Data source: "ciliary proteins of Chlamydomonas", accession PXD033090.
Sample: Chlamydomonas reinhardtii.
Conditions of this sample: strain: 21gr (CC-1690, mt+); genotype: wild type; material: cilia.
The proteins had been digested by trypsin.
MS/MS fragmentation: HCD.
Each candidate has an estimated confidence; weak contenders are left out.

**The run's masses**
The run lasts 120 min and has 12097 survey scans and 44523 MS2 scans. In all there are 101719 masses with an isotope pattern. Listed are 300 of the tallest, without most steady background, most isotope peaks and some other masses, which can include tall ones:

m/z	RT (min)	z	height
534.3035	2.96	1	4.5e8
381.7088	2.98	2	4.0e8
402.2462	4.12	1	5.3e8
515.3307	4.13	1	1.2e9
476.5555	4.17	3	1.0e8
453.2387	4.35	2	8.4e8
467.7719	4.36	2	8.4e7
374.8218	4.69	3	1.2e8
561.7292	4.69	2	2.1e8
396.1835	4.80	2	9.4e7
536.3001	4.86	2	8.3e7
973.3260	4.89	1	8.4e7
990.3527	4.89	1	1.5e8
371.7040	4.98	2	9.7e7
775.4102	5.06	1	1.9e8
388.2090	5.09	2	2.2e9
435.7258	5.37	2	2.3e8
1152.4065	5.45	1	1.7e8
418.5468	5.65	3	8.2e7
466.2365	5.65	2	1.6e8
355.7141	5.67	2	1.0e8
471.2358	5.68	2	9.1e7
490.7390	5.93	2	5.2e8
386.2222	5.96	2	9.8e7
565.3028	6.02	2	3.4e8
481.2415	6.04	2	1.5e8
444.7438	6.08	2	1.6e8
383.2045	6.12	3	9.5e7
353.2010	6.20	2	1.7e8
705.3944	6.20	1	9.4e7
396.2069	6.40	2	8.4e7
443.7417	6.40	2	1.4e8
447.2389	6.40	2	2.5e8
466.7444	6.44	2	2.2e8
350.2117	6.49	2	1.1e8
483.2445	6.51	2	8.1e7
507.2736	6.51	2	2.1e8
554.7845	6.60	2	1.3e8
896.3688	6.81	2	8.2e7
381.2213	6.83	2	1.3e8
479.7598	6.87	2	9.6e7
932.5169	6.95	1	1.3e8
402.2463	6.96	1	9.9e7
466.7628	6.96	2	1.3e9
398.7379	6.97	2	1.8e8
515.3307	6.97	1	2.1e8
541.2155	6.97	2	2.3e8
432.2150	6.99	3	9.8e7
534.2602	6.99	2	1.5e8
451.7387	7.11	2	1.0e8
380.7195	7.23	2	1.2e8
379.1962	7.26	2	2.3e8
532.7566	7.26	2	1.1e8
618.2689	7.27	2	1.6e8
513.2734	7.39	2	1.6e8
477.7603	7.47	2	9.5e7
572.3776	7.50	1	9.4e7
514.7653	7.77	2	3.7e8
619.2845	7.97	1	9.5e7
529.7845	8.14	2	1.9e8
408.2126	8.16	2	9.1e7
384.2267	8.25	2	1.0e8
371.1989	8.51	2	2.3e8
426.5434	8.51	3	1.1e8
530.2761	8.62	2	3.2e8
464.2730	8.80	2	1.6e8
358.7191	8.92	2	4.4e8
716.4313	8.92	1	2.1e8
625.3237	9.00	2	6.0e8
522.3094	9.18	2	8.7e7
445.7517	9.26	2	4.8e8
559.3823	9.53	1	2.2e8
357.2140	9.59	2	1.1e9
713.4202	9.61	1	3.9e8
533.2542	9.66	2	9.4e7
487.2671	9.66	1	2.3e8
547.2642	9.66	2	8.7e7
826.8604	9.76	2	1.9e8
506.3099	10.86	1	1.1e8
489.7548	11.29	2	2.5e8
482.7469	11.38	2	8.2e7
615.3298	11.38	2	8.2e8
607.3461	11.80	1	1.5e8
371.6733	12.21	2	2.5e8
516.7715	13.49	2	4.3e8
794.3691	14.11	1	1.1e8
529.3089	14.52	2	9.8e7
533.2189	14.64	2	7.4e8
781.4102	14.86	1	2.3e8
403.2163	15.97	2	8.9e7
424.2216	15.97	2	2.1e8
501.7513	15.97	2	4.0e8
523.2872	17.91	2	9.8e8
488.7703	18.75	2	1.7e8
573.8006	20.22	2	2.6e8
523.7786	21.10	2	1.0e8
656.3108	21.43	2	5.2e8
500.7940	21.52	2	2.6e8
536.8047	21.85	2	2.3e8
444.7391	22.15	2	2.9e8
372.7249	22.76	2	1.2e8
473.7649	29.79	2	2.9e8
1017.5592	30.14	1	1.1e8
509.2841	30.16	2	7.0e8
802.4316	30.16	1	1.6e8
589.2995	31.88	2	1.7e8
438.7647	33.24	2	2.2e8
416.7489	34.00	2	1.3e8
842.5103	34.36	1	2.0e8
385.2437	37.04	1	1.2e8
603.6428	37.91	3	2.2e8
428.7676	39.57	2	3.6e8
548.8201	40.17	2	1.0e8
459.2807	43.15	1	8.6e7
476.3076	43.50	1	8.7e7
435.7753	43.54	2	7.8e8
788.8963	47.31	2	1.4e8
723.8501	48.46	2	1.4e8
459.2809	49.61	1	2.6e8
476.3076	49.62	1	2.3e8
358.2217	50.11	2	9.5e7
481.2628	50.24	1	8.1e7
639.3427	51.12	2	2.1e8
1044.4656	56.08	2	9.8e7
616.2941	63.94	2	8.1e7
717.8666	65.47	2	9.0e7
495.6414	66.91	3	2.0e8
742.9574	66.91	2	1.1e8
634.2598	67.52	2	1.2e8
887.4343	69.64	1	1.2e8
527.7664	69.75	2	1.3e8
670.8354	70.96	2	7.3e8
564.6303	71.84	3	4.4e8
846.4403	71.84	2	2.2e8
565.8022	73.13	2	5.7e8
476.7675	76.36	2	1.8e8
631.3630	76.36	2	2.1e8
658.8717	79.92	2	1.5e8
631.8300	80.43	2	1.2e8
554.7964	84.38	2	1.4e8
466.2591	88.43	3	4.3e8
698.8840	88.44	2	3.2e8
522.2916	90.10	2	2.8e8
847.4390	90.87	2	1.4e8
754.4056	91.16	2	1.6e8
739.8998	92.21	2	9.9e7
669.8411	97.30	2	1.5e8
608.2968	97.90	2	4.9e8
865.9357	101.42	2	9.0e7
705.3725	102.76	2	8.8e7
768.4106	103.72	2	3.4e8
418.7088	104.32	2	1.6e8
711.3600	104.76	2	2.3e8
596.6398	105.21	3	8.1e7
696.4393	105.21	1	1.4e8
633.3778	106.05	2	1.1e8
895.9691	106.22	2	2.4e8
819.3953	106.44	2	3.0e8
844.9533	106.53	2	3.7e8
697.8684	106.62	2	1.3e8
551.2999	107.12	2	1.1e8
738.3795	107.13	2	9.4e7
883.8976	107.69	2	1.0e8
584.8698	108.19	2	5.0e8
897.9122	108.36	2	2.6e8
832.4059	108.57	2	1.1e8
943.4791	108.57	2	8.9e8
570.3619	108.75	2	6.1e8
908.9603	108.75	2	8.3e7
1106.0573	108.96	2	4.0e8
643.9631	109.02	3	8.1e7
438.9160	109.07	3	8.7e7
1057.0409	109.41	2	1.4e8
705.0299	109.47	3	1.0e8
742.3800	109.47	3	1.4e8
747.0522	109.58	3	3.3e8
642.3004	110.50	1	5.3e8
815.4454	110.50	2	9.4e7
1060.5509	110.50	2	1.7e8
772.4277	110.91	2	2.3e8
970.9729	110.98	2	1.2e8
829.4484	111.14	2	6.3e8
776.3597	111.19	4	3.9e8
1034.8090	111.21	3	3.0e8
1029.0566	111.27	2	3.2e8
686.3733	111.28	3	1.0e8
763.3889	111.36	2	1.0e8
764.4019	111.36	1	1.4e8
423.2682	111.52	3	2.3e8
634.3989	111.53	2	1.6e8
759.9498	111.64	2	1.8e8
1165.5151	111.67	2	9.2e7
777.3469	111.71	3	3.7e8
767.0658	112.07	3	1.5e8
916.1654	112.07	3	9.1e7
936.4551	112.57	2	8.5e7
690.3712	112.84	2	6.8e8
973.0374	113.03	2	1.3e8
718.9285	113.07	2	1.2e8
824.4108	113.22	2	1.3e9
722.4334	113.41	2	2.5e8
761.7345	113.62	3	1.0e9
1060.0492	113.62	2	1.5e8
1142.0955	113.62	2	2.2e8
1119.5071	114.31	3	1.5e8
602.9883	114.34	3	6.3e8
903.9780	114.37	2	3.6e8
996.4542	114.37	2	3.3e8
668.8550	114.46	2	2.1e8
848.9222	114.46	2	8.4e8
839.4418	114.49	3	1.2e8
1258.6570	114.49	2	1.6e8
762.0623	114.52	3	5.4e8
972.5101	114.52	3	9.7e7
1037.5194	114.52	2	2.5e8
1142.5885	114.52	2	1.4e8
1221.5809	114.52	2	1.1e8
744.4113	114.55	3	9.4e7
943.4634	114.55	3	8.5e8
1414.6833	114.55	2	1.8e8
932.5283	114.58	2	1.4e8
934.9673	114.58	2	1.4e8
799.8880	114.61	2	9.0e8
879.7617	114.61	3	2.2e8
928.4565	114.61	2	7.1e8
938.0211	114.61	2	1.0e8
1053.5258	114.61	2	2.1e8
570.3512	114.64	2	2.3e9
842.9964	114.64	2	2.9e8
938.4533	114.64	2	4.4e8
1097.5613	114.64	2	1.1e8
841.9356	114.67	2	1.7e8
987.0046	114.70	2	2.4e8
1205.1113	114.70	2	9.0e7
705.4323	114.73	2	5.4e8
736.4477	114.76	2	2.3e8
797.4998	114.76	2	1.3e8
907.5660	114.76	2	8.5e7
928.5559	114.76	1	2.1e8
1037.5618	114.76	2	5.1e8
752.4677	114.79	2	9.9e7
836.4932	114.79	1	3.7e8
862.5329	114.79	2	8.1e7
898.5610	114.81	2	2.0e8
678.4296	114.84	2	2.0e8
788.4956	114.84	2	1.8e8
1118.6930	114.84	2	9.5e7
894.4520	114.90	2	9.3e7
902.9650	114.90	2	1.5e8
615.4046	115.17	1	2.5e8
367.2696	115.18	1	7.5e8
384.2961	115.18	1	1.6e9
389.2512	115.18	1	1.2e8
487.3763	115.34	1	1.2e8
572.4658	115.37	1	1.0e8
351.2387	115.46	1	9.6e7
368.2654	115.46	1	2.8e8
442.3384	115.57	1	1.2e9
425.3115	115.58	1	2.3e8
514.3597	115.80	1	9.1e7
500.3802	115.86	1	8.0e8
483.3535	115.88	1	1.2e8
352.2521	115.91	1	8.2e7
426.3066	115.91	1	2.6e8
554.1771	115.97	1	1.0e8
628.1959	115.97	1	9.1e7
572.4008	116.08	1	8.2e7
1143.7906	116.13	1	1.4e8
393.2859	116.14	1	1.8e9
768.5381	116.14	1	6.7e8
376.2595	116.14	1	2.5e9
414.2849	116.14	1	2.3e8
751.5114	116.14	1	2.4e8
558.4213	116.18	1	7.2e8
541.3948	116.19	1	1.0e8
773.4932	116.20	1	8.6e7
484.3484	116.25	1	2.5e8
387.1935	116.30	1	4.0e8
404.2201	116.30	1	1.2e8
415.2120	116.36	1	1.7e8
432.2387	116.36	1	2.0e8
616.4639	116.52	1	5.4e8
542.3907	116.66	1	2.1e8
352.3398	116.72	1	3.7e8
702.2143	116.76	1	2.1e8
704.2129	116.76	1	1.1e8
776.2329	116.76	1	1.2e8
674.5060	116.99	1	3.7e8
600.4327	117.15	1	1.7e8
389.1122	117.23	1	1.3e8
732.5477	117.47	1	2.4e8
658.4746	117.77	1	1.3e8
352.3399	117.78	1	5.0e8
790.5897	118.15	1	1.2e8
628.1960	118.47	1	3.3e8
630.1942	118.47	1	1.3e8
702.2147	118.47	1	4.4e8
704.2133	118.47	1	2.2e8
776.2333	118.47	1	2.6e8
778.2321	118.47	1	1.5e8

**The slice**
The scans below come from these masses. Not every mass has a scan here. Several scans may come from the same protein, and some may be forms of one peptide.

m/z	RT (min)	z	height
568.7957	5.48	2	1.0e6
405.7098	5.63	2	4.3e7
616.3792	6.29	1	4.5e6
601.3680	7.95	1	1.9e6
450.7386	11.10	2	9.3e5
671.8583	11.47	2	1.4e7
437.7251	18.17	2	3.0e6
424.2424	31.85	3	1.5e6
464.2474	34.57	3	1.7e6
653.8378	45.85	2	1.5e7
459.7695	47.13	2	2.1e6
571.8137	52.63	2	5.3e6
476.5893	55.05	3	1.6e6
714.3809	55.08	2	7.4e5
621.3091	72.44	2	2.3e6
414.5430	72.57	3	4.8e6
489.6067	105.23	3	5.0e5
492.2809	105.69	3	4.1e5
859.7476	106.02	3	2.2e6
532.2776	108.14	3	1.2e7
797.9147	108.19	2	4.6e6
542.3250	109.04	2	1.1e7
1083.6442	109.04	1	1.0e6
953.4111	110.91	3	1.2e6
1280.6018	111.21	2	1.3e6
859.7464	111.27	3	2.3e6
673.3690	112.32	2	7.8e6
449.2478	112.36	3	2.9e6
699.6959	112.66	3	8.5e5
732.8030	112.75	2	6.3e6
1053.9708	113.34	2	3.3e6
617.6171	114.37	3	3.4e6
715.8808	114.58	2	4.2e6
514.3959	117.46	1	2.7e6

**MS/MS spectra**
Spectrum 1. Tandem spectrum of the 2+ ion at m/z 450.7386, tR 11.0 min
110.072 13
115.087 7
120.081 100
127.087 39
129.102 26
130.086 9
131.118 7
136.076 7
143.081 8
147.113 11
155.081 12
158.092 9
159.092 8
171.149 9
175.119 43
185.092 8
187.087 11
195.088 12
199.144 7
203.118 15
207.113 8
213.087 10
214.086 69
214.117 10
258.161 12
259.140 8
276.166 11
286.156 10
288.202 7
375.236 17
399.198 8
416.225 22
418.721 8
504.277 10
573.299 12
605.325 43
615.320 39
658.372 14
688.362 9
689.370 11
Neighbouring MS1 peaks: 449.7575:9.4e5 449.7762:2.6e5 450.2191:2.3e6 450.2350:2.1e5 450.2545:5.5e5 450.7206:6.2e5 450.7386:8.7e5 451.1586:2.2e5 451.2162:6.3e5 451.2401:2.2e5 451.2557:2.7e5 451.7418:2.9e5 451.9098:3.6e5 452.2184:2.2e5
Annotated peaks:
175.119 → y1
615.320 → y6
416.225 → y4
258.161 → a2
286.156 → b2
158.092 → y1-NH3
399.198 → y4-NH3
159.092 → imm. W
Assignment: VWAQPGSR
Estimated probability: 0.90

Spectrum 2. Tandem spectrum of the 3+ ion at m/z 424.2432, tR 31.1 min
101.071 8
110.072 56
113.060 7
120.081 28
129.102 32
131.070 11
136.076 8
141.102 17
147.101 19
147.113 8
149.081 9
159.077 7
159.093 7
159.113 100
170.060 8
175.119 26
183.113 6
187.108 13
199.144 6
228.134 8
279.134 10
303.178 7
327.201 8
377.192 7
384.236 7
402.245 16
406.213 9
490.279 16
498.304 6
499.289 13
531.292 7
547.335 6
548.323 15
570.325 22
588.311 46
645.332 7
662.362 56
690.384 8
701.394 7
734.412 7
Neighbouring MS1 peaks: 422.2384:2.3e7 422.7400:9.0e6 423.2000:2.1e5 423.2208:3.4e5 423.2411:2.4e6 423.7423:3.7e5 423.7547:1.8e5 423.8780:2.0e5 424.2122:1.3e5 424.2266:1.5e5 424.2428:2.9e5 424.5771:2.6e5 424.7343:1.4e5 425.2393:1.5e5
Annotated peaks:
588.311 → y5
120.081 → b3-H2O++
175.119 → y1
570.325 → b6
402.245 → y3
499.289 → b5
101.071 → imm. Q
384.236 → y3-H2O
303.178 → y2
531.292 → y4
701.394 → y6
Assignment: KGAEIALGEVQR
Estimated probability: 0.99

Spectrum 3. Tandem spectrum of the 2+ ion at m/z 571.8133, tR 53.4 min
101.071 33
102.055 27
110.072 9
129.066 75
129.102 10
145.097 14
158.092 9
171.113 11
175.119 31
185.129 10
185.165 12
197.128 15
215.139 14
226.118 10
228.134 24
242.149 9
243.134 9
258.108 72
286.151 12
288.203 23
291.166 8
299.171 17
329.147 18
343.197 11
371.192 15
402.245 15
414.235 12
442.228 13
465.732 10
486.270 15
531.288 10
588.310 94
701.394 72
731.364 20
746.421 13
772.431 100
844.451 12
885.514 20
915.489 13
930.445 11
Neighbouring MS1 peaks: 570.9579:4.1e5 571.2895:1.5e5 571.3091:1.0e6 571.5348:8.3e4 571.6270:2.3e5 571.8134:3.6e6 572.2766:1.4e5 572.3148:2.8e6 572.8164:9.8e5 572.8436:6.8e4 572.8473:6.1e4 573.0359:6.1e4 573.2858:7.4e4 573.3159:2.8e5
Relative to scan 2, this peptide measures about 128.10 Da lighter. Shared peaks include that scan's y1, y3, y4, y5 and y6. Moved by the same mass: that scan's b5 to 371.192 (b4 here), b6 to 442.228 (b5 here).
Annotated peaks:
772.431 → y7
588.310 → y5
129.066 → b2
701.394 → y6
258.108 → b3
101.071 → a2
175.119 → y1
102.055 → imm. E
228.134 → int VQ
885.514 → y8
371.192 → b4
402.245 → y3
215.139 → int EI-CO
442.228 → b5
414.235 → a5
286.151 → y2-NH3
343.197 → a4
171.113 → int LG
531.288 → y4
185.129 → int IA
242.149 → int ALG
158.092 → y1-NH3
243.134 → int EI
Assignment: GAEIALGEVQR
Estimated probability: 0.99

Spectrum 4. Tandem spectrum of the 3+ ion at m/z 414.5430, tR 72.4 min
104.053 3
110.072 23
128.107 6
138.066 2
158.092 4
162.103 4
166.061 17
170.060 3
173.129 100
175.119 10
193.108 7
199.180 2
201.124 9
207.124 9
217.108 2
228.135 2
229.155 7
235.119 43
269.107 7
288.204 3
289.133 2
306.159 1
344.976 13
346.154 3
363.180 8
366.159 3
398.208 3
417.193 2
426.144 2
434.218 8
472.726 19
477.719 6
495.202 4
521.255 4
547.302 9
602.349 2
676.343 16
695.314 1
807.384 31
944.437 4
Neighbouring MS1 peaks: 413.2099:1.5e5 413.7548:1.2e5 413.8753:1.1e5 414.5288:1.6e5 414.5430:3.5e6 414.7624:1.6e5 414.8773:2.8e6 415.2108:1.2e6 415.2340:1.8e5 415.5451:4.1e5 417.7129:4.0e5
Annotated peaks:
173.129 → a2
235.119 → int PH
807.384 → y7
110.072 → imm. H
472.726 → y8++
676.343 → y6
175.119 → y1
207.124 → int PH-CO
201.124 → b2
547.302 → y5
434.218 → y4
363.180 → y3
269.107 → int HM
495.202 → int PHME
944.437 → y8
521.255 → y9++
158.092 → y1-NH3
346.154 → y3-NH3
366.159 → int PHM
104.053 → imm. M
417.193 → y4-NH3
289.133 → y2-NH3
695.314 → b6
306.159 → y2
Assignment: SLPHMELAGMR
Estimated probability: 0.99

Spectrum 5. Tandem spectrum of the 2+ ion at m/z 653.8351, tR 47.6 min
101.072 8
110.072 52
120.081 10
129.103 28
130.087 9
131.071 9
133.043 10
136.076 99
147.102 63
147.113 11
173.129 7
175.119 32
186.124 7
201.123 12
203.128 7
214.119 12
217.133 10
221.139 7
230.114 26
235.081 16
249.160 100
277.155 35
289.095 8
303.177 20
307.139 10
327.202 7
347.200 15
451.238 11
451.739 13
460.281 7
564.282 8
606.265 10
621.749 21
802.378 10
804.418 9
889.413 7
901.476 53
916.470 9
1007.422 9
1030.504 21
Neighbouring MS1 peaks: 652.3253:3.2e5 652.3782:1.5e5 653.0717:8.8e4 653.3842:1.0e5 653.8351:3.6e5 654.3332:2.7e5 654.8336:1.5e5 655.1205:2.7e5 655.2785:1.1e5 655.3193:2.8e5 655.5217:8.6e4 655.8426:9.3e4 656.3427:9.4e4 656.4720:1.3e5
Annotated peaks:
249.160 → a2
136.076 → imm. Y
901.476 → y8
277.155 → b2
175.119 → y1
1030.504 → y9
347.200 → y3
451.739 → y8++ isotope
451.238 → y8++
804.418 → y7
101.072 → imm. Q
460.281 → y4
Assignment: LYEPSEQIATR
Estimated probability: 0.98

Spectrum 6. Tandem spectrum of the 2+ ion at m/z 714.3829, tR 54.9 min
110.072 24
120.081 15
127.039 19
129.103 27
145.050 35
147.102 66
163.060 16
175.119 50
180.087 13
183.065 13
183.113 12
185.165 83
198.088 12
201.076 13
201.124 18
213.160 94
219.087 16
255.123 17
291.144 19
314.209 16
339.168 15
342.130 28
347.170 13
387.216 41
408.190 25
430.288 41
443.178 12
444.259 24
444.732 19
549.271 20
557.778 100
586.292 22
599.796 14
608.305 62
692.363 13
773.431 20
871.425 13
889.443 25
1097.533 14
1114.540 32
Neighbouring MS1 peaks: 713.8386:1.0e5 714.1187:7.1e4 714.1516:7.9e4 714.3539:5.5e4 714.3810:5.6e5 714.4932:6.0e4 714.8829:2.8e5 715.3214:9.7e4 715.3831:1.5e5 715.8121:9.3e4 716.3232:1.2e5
Annotated peaks:
557.778 → y9++
213.160 → b2
185.165 → a2
608.305 → y10++
175.119 → y1
387.216 → y6++
430.288 → y3
1114.540 → y9
342.130 → int PED
773.431 → y6
549.271 → y9-NH3++
444.732 → y7++
201.124 → int VT
314.209 → b3
1097.533 → b10
599.796 → y10-NH3++
871.425 → y7-NH3
443.178 → int TPED
183.113 → int VT-H2O
Assignment: LVTPEDVEDVRR
Estimated probability: 0.99

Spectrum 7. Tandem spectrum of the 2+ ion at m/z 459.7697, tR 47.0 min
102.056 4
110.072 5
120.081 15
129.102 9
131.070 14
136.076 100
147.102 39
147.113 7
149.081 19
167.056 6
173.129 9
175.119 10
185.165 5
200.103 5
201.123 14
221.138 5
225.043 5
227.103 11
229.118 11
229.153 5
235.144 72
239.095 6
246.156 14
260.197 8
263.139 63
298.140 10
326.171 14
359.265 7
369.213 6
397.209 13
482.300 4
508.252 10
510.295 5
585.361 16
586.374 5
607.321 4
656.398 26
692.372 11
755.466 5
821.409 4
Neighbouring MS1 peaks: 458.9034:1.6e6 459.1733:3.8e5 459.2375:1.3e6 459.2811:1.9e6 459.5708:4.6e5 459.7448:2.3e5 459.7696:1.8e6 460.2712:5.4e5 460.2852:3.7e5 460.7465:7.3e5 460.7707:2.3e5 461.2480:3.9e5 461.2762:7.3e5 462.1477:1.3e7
Annotated peaks:
136.076 → imm. Y
235.144 → a2
263.139 → b2
656.398 → y6
585.361 → y5
326.171 → int PEV
201.123 → int EV-CO
397.209 → int VAPE
229.118 → int EV
227.103 → int PE
298.140 → int APE
129.102 → y1-H2O
260.197 → y2
147.113 → y1
359.265 → y3
755.466 → y7
102.056 → imm. E
Assignment: YVAPEVLK
Estimated probability: 0.99

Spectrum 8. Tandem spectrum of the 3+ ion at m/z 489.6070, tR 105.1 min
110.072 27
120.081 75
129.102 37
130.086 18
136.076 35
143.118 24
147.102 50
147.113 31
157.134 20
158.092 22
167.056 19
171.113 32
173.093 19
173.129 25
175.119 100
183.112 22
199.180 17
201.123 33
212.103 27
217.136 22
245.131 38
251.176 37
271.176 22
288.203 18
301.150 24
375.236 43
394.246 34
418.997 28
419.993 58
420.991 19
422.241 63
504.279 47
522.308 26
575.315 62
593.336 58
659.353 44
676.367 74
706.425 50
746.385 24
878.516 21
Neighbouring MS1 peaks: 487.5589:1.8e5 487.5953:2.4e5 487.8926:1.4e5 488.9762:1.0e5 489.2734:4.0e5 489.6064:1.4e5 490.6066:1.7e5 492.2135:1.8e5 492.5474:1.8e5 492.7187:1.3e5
Annotated peaks:
175.119 → y1
676.367 → y6
422.241 → b4
575.315 → y5
504.279 → y4
659.353 → b7-H2O
375.236 → y3
394.246 → a4
271.176 → y2-NH3
158.092 → y1-NH3
288.203 → y2
Assignment: PPNIPGTLTAESLR isolated at M+1
Estimated probability: 0.99

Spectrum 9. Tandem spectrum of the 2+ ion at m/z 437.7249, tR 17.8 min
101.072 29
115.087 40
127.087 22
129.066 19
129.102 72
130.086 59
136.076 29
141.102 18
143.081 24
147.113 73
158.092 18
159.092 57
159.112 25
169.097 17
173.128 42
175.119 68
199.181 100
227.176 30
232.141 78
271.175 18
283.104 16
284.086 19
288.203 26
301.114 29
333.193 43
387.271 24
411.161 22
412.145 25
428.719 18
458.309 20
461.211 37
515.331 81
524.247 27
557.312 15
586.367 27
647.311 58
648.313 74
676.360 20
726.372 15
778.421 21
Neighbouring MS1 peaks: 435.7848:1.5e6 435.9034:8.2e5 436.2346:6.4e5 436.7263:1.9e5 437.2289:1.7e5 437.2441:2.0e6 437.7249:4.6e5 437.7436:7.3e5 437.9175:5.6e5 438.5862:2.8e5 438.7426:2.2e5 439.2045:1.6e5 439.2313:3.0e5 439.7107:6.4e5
Annotated peaks:
147.113 → y1
129.102 → y1-H2O
130.086 → y1-NH3
159.092 → imm. W
333.193 → y2
301.114 → b3
101.072 → a1
524.247 → b5-H2O
412.145 → b4-NH3
411.161 → b4-H2O
284.086 → b3-NH3
158.092 → a2
428.719 → precursor-H2O++
283.104 → b3-H2O
557.312 → y4-NH3
Assignment: QGDQLWK
Estimated probability: 0.95
Likely co-fragmented peptide: AAEKPASAAGAVLR (3+), giving b2 143.081, y1 175.119, y2 288.203, y3 387.271, y4 458.309, y5 515.331, y6 586.367

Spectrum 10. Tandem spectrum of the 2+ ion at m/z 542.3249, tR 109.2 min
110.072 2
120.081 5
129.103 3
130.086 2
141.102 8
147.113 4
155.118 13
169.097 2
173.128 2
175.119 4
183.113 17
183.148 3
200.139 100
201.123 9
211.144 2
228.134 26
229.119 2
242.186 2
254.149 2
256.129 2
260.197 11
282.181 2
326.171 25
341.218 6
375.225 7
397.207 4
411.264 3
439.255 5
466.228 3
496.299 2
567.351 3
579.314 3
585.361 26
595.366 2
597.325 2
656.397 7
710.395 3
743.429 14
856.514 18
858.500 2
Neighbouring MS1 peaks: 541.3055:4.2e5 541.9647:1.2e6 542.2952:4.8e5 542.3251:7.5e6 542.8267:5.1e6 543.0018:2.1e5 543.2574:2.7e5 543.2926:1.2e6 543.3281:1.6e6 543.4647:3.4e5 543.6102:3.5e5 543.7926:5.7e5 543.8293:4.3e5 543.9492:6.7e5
Annotated peaks:
200.139 → a2
228.134 → b2
585.361 → y5
326.171 → int PLD
856.514 → y8
183.113 → int LS-H2O
743.429 → y7
260.197 → y2
201.123 → int LS
141.102 → int AP-CO
656.397 → y6
375.225 → y3
341.218 → b3
439.255 → int PLDL
397.207 → int APLD
147.113 → y1
129.103 → y1-H2O
183.148 → int PL-CO
567.351 → y5-H2O
579.314 → b6-NH3
173.128 → int LS-CO
211.144 → int PL
282.181 → int APL
229.119 → int LD
256.129 → int SAP
130.086 → y1-NH3
169.097 → int AP
242.186 → y2-H2O
Assignment: NILSAPLDLK
Estimated probability: 0.99

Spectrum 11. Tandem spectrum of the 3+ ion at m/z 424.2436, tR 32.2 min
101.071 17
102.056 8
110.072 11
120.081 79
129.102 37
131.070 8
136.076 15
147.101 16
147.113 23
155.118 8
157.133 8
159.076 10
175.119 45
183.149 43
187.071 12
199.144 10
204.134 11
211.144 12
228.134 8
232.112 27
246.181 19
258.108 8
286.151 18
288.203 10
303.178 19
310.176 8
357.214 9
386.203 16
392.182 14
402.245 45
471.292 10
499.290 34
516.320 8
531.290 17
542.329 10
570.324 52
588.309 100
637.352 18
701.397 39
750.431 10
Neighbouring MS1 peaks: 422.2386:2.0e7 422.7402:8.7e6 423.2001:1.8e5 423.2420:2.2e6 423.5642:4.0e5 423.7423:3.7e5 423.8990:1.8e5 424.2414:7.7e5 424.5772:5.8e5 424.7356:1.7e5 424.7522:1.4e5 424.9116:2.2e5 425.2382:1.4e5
The same precursor as scan 2. Recurring here: that scan's b5, b6, y1, y2, y3, y4, y5 and y6.
Annotated peaks:
588.309 → y5
120.081 → b3-H2O++
570.324 → b6
402.245 → y3
175.119 → y1
701.397 → y6
499.290 → b5
303.178 → y2
286.151 → y2-NH3
531.290 → y4
101.071 → imm. Q
386.203 → b4
187.071 → int GE
159.076 → int GE-CO
471.292 → a5
542.329 → a6
102.056 → imm. E
228.134 → int VQ
258.108 → int GAE
Assignment: KGAEIALGEVQR
Estimated probability: 0.99

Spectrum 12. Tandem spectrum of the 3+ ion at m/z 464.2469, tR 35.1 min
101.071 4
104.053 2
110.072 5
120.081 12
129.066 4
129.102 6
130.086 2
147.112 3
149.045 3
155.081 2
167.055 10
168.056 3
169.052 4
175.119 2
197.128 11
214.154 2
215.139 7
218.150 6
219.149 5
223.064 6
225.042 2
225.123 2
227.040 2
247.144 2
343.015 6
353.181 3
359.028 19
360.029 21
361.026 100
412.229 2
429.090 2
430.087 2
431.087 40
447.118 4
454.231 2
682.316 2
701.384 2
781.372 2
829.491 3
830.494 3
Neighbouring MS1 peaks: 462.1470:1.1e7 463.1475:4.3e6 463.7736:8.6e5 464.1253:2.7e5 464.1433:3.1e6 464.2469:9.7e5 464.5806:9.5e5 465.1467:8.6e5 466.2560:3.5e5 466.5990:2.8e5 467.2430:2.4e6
Annotated peaks:
215.139 → a2
129.102 → y1-H2O
110.072 → imm. H
101.071 → imm. Q
147.112 → y1
353.181 → b3-H2O
454.231 → y8++
130.086 → y1-NH3
225.123 → b2-H2O
412.229 → y4
104.053 → imm. M
Assignment: EIQIMNHLAGHK
Estimated probability: 0.90

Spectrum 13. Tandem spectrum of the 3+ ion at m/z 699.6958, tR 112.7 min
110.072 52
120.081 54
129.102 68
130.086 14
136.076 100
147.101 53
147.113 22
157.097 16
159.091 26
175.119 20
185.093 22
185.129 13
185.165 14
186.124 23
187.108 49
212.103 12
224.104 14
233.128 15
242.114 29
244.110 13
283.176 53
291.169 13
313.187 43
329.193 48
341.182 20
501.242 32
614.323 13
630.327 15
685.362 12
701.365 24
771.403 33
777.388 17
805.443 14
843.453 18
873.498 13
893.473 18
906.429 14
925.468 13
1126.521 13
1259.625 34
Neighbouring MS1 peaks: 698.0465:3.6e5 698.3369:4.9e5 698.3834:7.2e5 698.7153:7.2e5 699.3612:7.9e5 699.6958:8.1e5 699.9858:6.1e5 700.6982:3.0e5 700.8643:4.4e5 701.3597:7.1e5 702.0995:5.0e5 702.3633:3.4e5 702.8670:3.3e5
Annotated peaks:
129.102 → y1-H2O
187.108 → a2
1259.625 → y11
771.403 → y14++
159.091 → imm. W
147.113 → y1
630.327 → y11++
130.086 → y1-NH3
685.362 → y12-H2O++
Assignment: DVPSGVPGKPTWDDLANSLK isolated at M+1
Estimated probability: 0.60
Also possible: YSHIIVDEGHRLKNAGC(cam)K 0.10; anything else 0.30
The evidence is split between these peptides.

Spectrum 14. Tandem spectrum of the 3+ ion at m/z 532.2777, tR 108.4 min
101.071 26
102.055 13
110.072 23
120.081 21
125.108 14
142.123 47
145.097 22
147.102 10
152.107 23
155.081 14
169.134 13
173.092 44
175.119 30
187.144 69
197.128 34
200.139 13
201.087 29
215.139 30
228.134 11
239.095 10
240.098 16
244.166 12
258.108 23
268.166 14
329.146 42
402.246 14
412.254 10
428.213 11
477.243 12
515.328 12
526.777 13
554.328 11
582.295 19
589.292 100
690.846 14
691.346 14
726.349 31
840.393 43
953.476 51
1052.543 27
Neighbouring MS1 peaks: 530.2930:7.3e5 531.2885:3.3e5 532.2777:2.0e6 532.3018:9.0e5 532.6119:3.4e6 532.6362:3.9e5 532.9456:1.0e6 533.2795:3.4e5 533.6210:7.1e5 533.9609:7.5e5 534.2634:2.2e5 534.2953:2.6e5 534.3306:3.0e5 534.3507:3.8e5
Annotated peaks:
589.292 → y4
187.144 → a2
953.476 → y7
173.092 → int TA
840.393 → y6
329.146 → int AEQ
197.128 → b2-H2O
726.349 → y5
175.119 → y1
215.139 → b2
201.087 → int AE
1052.543 → y8
101.071 → imm. Q
110.072 → imm. H
258.108 → int EQ
145.097 → int TA-CO
582.295 → y9-NH3++
240.098 → int EQ-H2O
691.346 → y11++ isotope
690.846 → y11++
268.166 → b3-H2O
155.081 → int TA-H2O
526.777 → y8++
102.055 → imm. E
200.139 → int QV-CO
477.243 → y7++
228.134 → int QV
428.213 → int AEQV
Assignment: LTAEQVLNHPWMR
Estimated probability: 0.99

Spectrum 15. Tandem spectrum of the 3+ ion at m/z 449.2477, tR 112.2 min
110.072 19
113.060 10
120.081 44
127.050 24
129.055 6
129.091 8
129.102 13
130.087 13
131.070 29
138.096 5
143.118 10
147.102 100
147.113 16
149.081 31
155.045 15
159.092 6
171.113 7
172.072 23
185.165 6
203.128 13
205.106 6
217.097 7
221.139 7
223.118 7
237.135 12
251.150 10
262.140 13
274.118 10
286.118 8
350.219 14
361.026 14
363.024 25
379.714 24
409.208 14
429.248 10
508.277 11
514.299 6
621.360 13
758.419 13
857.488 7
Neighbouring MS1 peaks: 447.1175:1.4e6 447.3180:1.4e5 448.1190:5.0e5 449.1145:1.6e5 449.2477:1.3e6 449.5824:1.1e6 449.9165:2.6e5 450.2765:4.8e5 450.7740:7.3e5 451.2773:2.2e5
Annotated peaks:
120.081 → imm. F
379.714 → y6++
172.072 → b2
110.072 → imm. H
147.113 → y1
155.045 → b2-NH3
350.219 → int IVH
409.208 → y3
129.102 → y1-H2O
262.140 → y2
621.360 → y5
758.419 → y6
130.087 → y1-NH3
508.277 → y4
429.248 → y7++
857.488 → y7
514.299 → y9++
205.106 → y3++
Assignment: GNFGIVHLVFDK
Estimated probability: 0.99

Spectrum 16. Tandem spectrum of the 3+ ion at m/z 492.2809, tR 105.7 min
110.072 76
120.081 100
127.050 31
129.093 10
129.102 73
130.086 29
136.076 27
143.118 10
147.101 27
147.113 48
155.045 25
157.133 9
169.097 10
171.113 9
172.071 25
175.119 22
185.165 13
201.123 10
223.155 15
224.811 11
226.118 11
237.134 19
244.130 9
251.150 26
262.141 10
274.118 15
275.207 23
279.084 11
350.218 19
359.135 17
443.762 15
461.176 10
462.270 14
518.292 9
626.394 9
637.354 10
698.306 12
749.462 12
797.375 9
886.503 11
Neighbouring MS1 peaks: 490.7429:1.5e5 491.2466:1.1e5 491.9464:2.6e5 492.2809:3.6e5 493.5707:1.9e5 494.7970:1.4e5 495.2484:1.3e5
Annotated peaks:
120.081 → imm. F
110.072 → imm. H
129.102 → y1-H2O
147.113 → y1
130.086 → y1-NH3
251.150 → int HL
172.071 → b2
155.045 → b2-NH3
275.207 → y2
350.218 → int IVH
237.134 → int VH
359.135 → b4-NH3
443.762 → y7++
223.155 → int HL-CO
749.462 → y6
886.503 → y7
143.118 → int GI-CO
171.113 → int GI
244.130 → int DK
Assignment: GNFGIVHLVFDKK isolated at M+1
Estimated probability: 0.90

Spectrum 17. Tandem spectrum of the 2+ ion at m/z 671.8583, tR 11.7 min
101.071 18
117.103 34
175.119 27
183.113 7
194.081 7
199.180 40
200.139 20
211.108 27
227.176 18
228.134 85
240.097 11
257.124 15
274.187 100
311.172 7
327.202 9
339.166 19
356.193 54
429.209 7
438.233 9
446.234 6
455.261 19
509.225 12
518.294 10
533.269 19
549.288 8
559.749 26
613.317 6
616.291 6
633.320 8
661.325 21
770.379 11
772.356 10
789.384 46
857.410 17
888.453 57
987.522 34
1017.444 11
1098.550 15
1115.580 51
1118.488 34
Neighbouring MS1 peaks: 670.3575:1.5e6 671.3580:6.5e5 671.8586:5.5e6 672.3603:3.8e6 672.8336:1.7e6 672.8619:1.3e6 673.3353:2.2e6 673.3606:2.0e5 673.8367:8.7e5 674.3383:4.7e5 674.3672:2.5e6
Annotated peaks:
274.187 → y2
228.134 → b2
888.453 → y8
356.193 → b3
1115.580 → y10
789.384 → y7
987.522 → y9
211.108 → b2-NH3
175.119 → y1
661.325 → y6
200.139 → a2
339.166 → b3-NH3
455.261 → b4
533.269 → y5
101.071 → imm. Q
257.124 → int QQ
1098.550 → y10-NH3
772.356 → y7-NH3
327.202 → int QVV
438.233 → b4-NH3
549.288 → y10-H2O++
429.209 → y4-NH3
613.317 → y11-H2O++
446.234 → y4
Assignment: VQQVVQQSGDVR
Estimated probability: 0.99
Likely co-fragmented peptide: IITC(cam)SHDETIR (2+), giving b2 227.176, y4 518.294, y5 633.320, y6 770.379, y7 857.410, y8 1017.444, y9 1118.488

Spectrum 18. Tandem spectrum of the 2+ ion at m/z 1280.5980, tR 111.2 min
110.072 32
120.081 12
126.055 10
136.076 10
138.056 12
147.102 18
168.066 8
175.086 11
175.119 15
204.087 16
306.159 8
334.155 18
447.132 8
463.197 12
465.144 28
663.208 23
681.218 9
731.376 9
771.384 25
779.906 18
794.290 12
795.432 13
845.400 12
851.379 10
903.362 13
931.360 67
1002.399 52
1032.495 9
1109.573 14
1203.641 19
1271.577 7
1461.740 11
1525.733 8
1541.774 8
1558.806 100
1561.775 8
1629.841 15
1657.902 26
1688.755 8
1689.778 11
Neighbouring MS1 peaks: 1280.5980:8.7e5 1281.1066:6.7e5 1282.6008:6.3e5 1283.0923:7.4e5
Annotated peaks:
1558.806 → y15
931.360 → b8
1002.399 → b9
110.072 → imm. H
465.144 → b4
771.384 → y6
663.208 → b6-H2O
779.906 → y15++
1629.841 → y16
175.119 → y1
1109.573 → y10
903.362 → a8
1461.740 → y14
136.076 → imm. Y
681.218 → b6
731.376 → y14++
447.132 → b4-H2O
1541.774 → y15-NH3
Assignment: C(pyrocam)GTYSEIHAPPPGTPGALPPC(cam)ELR
Estimated probability: 0.35
Also possible: anything else 0.65

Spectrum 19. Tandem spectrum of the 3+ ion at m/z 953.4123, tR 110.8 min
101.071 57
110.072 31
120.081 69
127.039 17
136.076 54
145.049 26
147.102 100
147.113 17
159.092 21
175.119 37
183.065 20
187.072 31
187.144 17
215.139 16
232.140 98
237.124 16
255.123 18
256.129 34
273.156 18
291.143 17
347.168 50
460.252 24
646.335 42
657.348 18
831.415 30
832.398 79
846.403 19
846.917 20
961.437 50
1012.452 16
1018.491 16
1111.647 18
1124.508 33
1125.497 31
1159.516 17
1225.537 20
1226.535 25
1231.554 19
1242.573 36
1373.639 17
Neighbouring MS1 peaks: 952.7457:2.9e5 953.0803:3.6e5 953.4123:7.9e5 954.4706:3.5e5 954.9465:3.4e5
Annotated peaks:
232.140 → y2
832.398 → y7
120.081 → imm. F
101.071 → imm. Q
136.076 → imm. Y
347.168 → y3
961.437 → y8
646.335 → y5
175.119 → y1
256.129 → int PTG
1124.508 → y9
187.072 → b2
110.072 → imm. H
1226.535 → y10 isotope
460.252 → y4
159.092 → imm. W
1225.537 → y10
1159.516 → b11
1012.452 → b10
Assignment: ADQPTGHGTFFADNGDTYEGEWLN(deam)GR isolated at M+2
Estimated probability: 0.65
Also possible: anything else 0.35

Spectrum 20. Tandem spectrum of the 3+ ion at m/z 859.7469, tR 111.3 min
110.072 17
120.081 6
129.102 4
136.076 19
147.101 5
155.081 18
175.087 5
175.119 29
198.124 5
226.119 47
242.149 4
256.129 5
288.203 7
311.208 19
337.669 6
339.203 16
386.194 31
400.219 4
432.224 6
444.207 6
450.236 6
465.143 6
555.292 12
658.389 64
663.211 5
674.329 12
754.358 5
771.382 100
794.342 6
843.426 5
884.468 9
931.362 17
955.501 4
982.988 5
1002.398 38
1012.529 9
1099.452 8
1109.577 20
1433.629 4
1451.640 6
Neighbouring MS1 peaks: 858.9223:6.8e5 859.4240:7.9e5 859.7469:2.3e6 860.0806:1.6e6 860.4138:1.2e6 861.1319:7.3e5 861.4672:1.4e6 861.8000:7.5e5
Annotated peaks:
771.382 → y6
226.119 → int PGA
386.194 → y6++
175.119 → y1
1109.577 → y10
136.076 → imm. Y
155.081 → int PG
110.072 → imm. H
339.203 → int PGAL
555.292 → y10++
674.329 → y5
1012.529 → y9
884.468 → y7
288.203 → y2
450.236 → int PPPGT
337.669 → y5++
754.358 → y6-NH3
256.129 → int PGT
400.219 → y3-NH3
242.149 → int GAL
955.501 → y8
Assignment: C(cam)GTYSEIHAPPPGTPGALPPC(cam)ELR
Estimated probability: 0.90

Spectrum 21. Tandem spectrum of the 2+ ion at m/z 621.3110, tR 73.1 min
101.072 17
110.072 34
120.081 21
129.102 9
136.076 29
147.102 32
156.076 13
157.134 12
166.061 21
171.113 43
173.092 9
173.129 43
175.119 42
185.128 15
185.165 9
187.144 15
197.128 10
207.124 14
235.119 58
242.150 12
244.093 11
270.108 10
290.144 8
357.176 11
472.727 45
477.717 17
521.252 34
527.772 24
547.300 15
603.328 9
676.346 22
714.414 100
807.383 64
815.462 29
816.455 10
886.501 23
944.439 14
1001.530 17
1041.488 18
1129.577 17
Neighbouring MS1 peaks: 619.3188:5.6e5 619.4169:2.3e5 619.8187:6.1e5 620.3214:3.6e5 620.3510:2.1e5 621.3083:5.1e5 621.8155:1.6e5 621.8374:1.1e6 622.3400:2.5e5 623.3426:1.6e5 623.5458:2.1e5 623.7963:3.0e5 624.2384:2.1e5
Same neutral mass as scan 4, in a different charge state. Shared peaks include that scan's y1, y5, y6, y7, y8, y8++ and y9++.
Annotated peaks:
807.383 → y7
472.727 → y8++
173.129 → a2
175.119 → y1
110.072 → imm. H
521.252 → y9++
676.346 → y6
1041.488 → y9
547.300 → y5
944.439 → y8
Assignment: SLPHMELAGMR
Estimated probability: 0.99
Likely co-fragmented peptide: LGADATPLTIDR (2+), giving b2 171.113, b3 242.150, y2 290.144, b4 357.176, y6 714.414, y7 815.462, y8 886.501, y9 1001.530, y11 1129.577

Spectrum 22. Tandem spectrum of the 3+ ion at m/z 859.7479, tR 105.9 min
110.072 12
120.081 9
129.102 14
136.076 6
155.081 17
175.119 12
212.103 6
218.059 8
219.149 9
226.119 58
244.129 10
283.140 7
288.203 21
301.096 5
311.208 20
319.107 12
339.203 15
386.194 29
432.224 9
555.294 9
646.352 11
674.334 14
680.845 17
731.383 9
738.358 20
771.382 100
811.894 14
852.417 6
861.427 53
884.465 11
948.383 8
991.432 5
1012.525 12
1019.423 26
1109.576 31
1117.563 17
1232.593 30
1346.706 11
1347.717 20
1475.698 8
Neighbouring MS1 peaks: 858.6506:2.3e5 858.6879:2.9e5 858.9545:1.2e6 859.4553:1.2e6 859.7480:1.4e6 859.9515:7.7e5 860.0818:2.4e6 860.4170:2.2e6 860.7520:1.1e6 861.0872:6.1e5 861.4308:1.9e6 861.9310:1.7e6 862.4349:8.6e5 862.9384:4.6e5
Same precursor as scan 20, but 5 min earlier. Recurring here: that scan's y2, y5, y6, y6++, y7, y9, y10 and y10++.
Annotated peaks:
771.382 → y6
226.119 → int PGA
1109.576 → y10
386.194 → y6++
1019.423 → b9
288.203 → y2
155.081 → int PG
339.203 → int PGAL
674.334 → y5
110.072 → imm. H
319.107 → b3
1012.525 → y9
175.119 → y1
884.465 → y7
555.294 → y10++
731.383 → y14++
218.059 → b2
948.383 → b8
136.076 → imm. Y
991.432 → a9
301.096 → b3-H2O
Assignment: C(cam)GTYSEIHAPPPGTPGALPPC(cam)ELR
Estimated probability: 0.99

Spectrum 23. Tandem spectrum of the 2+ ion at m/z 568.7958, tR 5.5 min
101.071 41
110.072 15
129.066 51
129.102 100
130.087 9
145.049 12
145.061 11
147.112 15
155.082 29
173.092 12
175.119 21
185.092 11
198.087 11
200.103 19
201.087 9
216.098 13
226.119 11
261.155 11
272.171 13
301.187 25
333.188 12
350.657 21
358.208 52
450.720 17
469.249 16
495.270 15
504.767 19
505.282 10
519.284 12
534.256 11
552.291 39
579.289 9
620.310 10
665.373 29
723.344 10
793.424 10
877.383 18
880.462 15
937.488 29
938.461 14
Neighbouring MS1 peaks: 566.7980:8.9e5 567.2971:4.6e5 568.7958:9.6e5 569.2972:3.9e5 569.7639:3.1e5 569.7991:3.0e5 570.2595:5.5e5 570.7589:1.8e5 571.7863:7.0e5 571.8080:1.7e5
Annotated peaks:
129.102 → y1-H2O
358.208 → y4
129.066 → b2
101.071 → a2
552.291 → y6
155.082 → int GP
665.373 → y7
937.488 → y10
301.187 → y3
504.767 → y11++
200.103 → b3
469.249 → y10++
880.462 → y9
495.270 → y5
110.072 → imm. H
147.112 → y1
216.098 → int SQ
333.188 → y7++
198.087 → int SQ-H2O
145.061 → int GS
793.424 → y8
130.087 → y1-NH3
Assignment: GAAGSQLGHGPGK
Estimated probability: 0.99

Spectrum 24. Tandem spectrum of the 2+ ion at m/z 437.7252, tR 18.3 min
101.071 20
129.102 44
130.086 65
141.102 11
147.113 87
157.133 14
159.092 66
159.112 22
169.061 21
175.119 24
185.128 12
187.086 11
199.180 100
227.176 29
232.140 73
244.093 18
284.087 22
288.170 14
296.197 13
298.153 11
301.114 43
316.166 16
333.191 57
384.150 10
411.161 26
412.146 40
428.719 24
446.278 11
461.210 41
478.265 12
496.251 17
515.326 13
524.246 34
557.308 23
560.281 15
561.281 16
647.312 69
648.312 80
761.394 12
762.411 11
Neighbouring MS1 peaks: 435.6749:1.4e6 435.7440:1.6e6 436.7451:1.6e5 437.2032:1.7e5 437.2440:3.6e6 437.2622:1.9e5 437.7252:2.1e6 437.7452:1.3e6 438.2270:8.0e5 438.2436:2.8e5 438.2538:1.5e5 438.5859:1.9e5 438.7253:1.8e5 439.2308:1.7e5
The same precursor as scan 9. The peaks in common include scan 9's b3, y1 and y2.
Annotated peaks:
147.113 → y1
159.092 → imm. W
130.086 → y1-NH3
333.191 → y2
129.102 → y1-H2O
301.114 → b3
412.146 → b4-NH3
524.246 → b5-H2O
411.161 → b4-H2O
428.719 → precursor-H2O++
557.308 → y4-NH3
284.087 → b3-NH3
169.061 → b2-NH3
101.071 → a1
244.093 → int DQ
316.166 → y2-NH3
446.278 → y3
Assignment: QGDQLWK
Estimated probability: 0.99

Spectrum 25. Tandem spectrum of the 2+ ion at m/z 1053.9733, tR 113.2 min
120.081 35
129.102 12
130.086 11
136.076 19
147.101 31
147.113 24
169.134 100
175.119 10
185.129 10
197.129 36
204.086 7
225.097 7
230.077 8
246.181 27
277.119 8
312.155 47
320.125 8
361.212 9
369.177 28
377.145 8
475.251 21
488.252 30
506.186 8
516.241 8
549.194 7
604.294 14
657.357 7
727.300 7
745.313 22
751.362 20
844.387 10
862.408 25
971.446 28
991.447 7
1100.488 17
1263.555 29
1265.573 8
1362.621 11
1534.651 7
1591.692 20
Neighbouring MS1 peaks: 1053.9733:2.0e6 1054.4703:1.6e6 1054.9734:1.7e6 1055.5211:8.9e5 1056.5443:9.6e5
Annotated peaks:
169.134 → a2
312.155 → b3
197.129 → b2
120.081 → imm. F
488.252 → a5
1263.555 → y10
971.446 → y8
369.177 → b4
246.181 → y2
147.113 → y1
745.313 → b8
475.251 → y4
751.362 → y6
1591.692 → y14
136.076 → imm. Y
1100.488 → y9
604.294 → y5
129.102 → y1-H2O
1362.621 → y11
130.086 → y1-NH3
844.387 → b9
361.212 → y3
516.241 → b5
277.119 → int FE
377.145 → int DGFG
320.125 → int DGF
230.077 → int ND
506.186 → int FEND
727.300 → b8-H2O
Assignment: PVDGFGGDVYEGYFENDVK
Estimated probability: 0.99

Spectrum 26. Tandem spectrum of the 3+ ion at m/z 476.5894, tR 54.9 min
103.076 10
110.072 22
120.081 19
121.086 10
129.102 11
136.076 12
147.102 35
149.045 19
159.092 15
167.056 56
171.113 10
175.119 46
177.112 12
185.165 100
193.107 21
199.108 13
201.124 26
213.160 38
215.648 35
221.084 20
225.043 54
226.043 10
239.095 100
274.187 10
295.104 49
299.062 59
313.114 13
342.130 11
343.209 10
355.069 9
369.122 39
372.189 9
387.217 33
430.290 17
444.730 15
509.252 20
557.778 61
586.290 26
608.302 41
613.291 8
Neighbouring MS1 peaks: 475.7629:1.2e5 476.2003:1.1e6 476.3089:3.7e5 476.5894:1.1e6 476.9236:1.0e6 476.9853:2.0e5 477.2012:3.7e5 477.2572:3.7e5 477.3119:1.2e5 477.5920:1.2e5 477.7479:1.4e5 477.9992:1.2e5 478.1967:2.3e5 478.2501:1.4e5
The same neutral mass as scan 6, in a different charge state and at about the same time. Shared peaks include scan 6's b2, y1, y3, y6++, y7++, y9++ and y10++.
Annotated peaks:
185.165 → a2
557.778 → y9++
175.119 → y1
608.302 → y10++
213.160 → b2
215.648 → y3++
387.217 → y6++
509.252 → y8++
430.290 → y3
444.730 → y7++
342.130 → int PED
372.189 → y9+++
Assignment: LVTPEDVEDVRR
Estimated probability: 0.99

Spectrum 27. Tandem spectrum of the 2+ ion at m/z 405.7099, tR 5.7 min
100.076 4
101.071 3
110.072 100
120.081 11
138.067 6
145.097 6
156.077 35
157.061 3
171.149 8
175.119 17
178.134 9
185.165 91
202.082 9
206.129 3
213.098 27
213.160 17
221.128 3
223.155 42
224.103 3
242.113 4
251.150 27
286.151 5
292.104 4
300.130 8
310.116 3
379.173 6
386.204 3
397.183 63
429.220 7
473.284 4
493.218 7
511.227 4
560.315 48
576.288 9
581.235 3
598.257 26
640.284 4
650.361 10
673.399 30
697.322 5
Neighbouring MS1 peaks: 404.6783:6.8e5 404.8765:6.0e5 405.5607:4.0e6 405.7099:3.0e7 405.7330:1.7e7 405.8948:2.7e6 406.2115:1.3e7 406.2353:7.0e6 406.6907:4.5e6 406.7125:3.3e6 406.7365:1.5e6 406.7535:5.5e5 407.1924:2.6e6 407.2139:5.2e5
Annotated peaks: -
Assignment: no peptide assigned

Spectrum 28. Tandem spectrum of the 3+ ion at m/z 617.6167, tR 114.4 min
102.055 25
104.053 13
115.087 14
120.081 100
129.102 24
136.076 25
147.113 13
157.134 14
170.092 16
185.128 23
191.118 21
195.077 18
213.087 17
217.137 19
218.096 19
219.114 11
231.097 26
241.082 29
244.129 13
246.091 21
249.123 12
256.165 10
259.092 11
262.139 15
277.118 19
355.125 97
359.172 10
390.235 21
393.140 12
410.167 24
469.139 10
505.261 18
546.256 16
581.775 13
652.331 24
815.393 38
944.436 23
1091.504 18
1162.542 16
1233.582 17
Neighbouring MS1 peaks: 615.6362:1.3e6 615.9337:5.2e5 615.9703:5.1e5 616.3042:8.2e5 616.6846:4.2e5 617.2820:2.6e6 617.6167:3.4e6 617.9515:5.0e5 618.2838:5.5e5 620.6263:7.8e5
Annotated peaks:
120.081 → imm. F
355.125 → b3-H2O
815.393 → y6
241.082 → b2-H2O
231.097 → a2
102.055 → a1
136.076 → imm. Y
129.102 → y1-H2O
652.331 → y5
944.436 → y7
185.128 → int IA
246.091 → int NM
390.235 → y3
191.118 → int AF-CO
218.096 → int NM-CO
277.118 → int FE
505.261 → y4
1091.504 → y8
1233.582 → y10
1162.542 → y9
546.256 → y8++
262.139 → y2
157.134 → int IA-CO
147.113 → y1
104.053 → imm. M
581.775 → y9++
244.129 → y2-H2O
249.123 → int FE-CO
259.092 → b2
219.114 → int AF
359.172 → int NMI
256.165 → int IAA
Assignment: EENMIAAFEYFDKDK isolated at M+1
Estimated probability: 0.99

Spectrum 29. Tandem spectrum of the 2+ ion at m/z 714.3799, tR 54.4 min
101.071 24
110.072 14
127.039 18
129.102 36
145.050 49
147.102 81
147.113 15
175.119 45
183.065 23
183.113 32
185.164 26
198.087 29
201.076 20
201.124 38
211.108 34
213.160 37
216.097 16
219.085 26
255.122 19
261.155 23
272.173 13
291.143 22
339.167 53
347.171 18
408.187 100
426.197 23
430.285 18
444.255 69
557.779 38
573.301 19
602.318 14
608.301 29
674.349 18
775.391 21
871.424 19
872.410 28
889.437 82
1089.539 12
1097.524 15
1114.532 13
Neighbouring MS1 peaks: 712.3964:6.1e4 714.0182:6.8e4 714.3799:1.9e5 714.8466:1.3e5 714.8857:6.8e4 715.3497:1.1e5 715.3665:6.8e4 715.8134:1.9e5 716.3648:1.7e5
Same neutral mass as scan 26, at another charge. Shared peaks include scan 26's b2, y1, y3, y9++ and y10++.
Annotated peaks:
175.119 → y1
557.779 → y9++
213.160 → b2
608.301 → y10++
185.164 → a2
871.424 → y7-NH3
430.285 → y3
674.349 → y5
1097.524 → b10
1114.532 → y9
Assignment: LVTPEDVEDVRR
Estimated probability: 0.98

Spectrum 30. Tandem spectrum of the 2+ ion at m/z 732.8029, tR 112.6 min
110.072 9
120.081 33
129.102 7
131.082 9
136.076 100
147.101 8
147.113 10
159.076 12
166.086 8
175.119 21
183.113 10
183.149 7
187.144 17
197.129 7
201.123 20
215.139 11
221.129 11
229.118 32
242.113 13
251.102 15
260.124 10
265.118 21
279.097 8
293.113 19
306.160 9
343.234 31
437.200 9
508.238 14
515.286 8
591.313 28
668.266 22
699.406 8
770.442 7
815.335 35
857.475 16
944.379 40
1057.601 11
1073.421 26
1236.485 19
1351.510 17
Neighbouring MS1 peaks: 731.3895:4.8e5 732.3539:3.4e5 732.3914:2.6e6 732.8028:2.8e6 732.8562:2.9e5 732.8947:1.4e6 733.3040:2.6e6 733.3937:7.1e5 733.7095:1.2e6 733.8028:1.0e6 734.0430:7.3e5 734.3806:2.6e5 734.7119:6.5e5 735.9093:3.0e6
Annotated peaks:
136.076 → imm. Y
944.379 → y7
815.335 → y6
120.081 → imm. F
229.118 → b2
1073.421 → y8
668.266 → y5
265.118 → int YE-CO
175.119 → y1
201.123 → a2
293.113 → int YE
1236.485 → y9
1351.510 → y10
251.102 → int DY-CO
508.238 → y4
437.200 → y3
306.160 → y2
279.097 → int DY
Assignment: IDYEEFC(cam)AMMR
Estimated probability: 0.99
Likely co-fragmented peptide: SATFSLSAALGDPVK (2+), giving y1 147.113, b2 159.076, b3 260.124, y3 343.234, y5 515.286, y7 699.406, y8 770.442, y9 857.475

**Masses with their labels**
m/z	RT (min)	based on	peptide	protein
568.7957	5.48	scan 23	GAAGSQLGHGPGK	Uncharacterized protein (A0A2K3D375)
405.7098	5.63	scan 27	unknown	-
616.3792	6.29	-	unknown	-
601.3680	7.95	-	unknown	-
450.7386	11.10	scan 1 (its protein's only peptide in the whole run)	VWAQPGSR	Hydroxyproline-rich glycoprotein (A0A2K3E166) (rests on one peptide)
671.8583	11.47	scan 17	VQQVVQQSGDVR	Calcium-dependent protein kinase (A0A2K3CND8)
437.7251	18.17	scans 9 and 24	QGDQLWK	MORN repeat-containing protein 3 (A0A2K3DJP7)
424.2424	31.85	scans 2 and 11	KGAEIALGEVQR	Calcium-dependent protein kinase (A0A2K3CND8)
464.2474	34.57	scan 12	EIQIMNHLAGHK	Calcium-dependent protein kinase (A0A2K3CND8)
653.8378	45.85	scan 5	LYEPSEQIATR	Uncharacterized protein (A0A2K3D375)
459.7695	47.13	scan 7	YVAPEVLK	Calcium-dependent protein kinase (A0A2K3CND8)
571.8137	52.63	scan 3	GAEIALGEVQR	Calcium-dependent protein kinase (A0A2K3CND8)
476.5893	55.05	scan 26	LVTPEDVEDVRR	Calcium-dependent protein kinase (A0A2K3CND8)
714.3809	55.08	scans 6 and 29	LVTPEDVEDVRR	Calcium-dependent protein kinase (A0A2K3CND8)
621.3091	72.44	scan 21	SLPHMELAGMR	Calcium-dependent protein kinase (A0A2K3CND8)
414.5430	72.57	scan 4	SLPHMELAGMR	Calcium-dependent protein kinase (A0A2K3CND8)
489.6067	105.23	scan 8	PPNIPGTLTAESLR isolated at M+1	MORN repeat-containing protein 3 (A0A2K3DJP7)
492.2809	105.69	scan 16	GNFGIVHLVFDKK isolated at M+1	Calcium-dependent protein kinase (A0A2K3CND8)
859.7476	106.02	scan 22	C(cam)GTYSEIHAPPPGTPGALPPC(cam)ELR	MORN repeat-containing protein 3 (A0A2K3DJP7)
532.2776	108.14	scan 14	LTAEQVLNHPWMR	Calcium-dependent protein kinase (A0A2K3CND8)
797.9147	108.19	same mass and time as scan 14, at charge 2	LTAEQVLNHPWMR	Calcium-dependent protein kinase (A0A2K3CND8)
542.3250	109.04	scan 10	NILSAPLDLK	Calcium-dependent protein kinase (A0A2K3CND8)
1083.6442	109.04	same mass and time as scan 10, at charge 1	NILSAPLDLK	Calcium-dependent protein kinase (A0A2K3CND8)
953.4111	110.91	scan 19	ADQPTGHGTFFADNGDTYEGEWLN(deam)GR isolated at M+2 (uncertain)	MORN repeat-containing protein 3 (A0A2K3DJP7), if the peptide is right
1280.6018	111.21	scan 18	C(pyrocam)GTYSEIHAPPPGTPGALPPC(cam)ELR (only a guess)	MORN repeat-containing protein 3 (A0A2K3DJP7), if the peptide is right
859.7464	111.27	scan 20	C(cam)GTYSEIHAPPPGTPGALPPC(cam)ELR	MORN repeat-containing protein 3 (A0A2K3DJP7)
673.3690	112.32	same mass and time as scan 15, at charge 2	GNFGIVHLVFDK	Calcium-dependent protein kinase (A0A2K3CND8)
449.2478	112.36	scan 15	GNFGIVHLVFDK	Calcium-dependent protein kinase (A0A2K3CND8)
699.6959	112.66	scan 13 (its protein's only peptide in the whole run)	DVPSGVPGKPTWDDLANSLK isolated at M+1 (uncertain)	Hydroxyproline-rich glycoprotein (A0A2K3E166), if the peptide is right (rests on one peptide)
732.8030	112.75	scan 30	IDYEEFC(cam)AMMR	Calcium-dependent protein kinase (A0A2K3CND8)
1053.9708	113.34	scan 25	PVDGFGGDVYEGYFENDVK	MORN repeat-containing protein 3 (A0A2K3DJP7)
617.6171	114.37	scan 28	EENMIAAFEYFDKDK isolated at M+1	Calcium-dependent protein kinase (A0A2K3CND8)
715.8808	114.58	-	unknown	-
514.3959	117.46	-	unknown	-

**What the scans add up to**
- Scans 2, 3, 4, 6, 7, 10, 11, 12, 14, 15, 16, 17, 21, 26, 28, 29 and 30: 13 peptides of Calcium-dependent protein kinase (CHLRE_19g750597v5, A0A2K3CND8). These scans cover residues 20-31, 43-55, 70-93, 201-208, 245-254, 281-293, 331-341, 367-378, 409-423 and 460-470 of its 541 residues.
- Scans 5 and 23: 2 peptides of Uncharacterized protein (CHLRE_12g502150v5, A0A2K3D375). These scans cover residues 438-450 and 909-919 of its 2099 residues.
- Scans 8, 9, 20, 22, 24 and 25: 4 peptides of MORN repeat-containing protein 3 (CHLRE_07g328350v5, A0A2K3DJP7). These scans cover residues 2-15, 18-24, 141-159 and 208-231 of its 256 residues. Scans 18 and 19 may belong here too.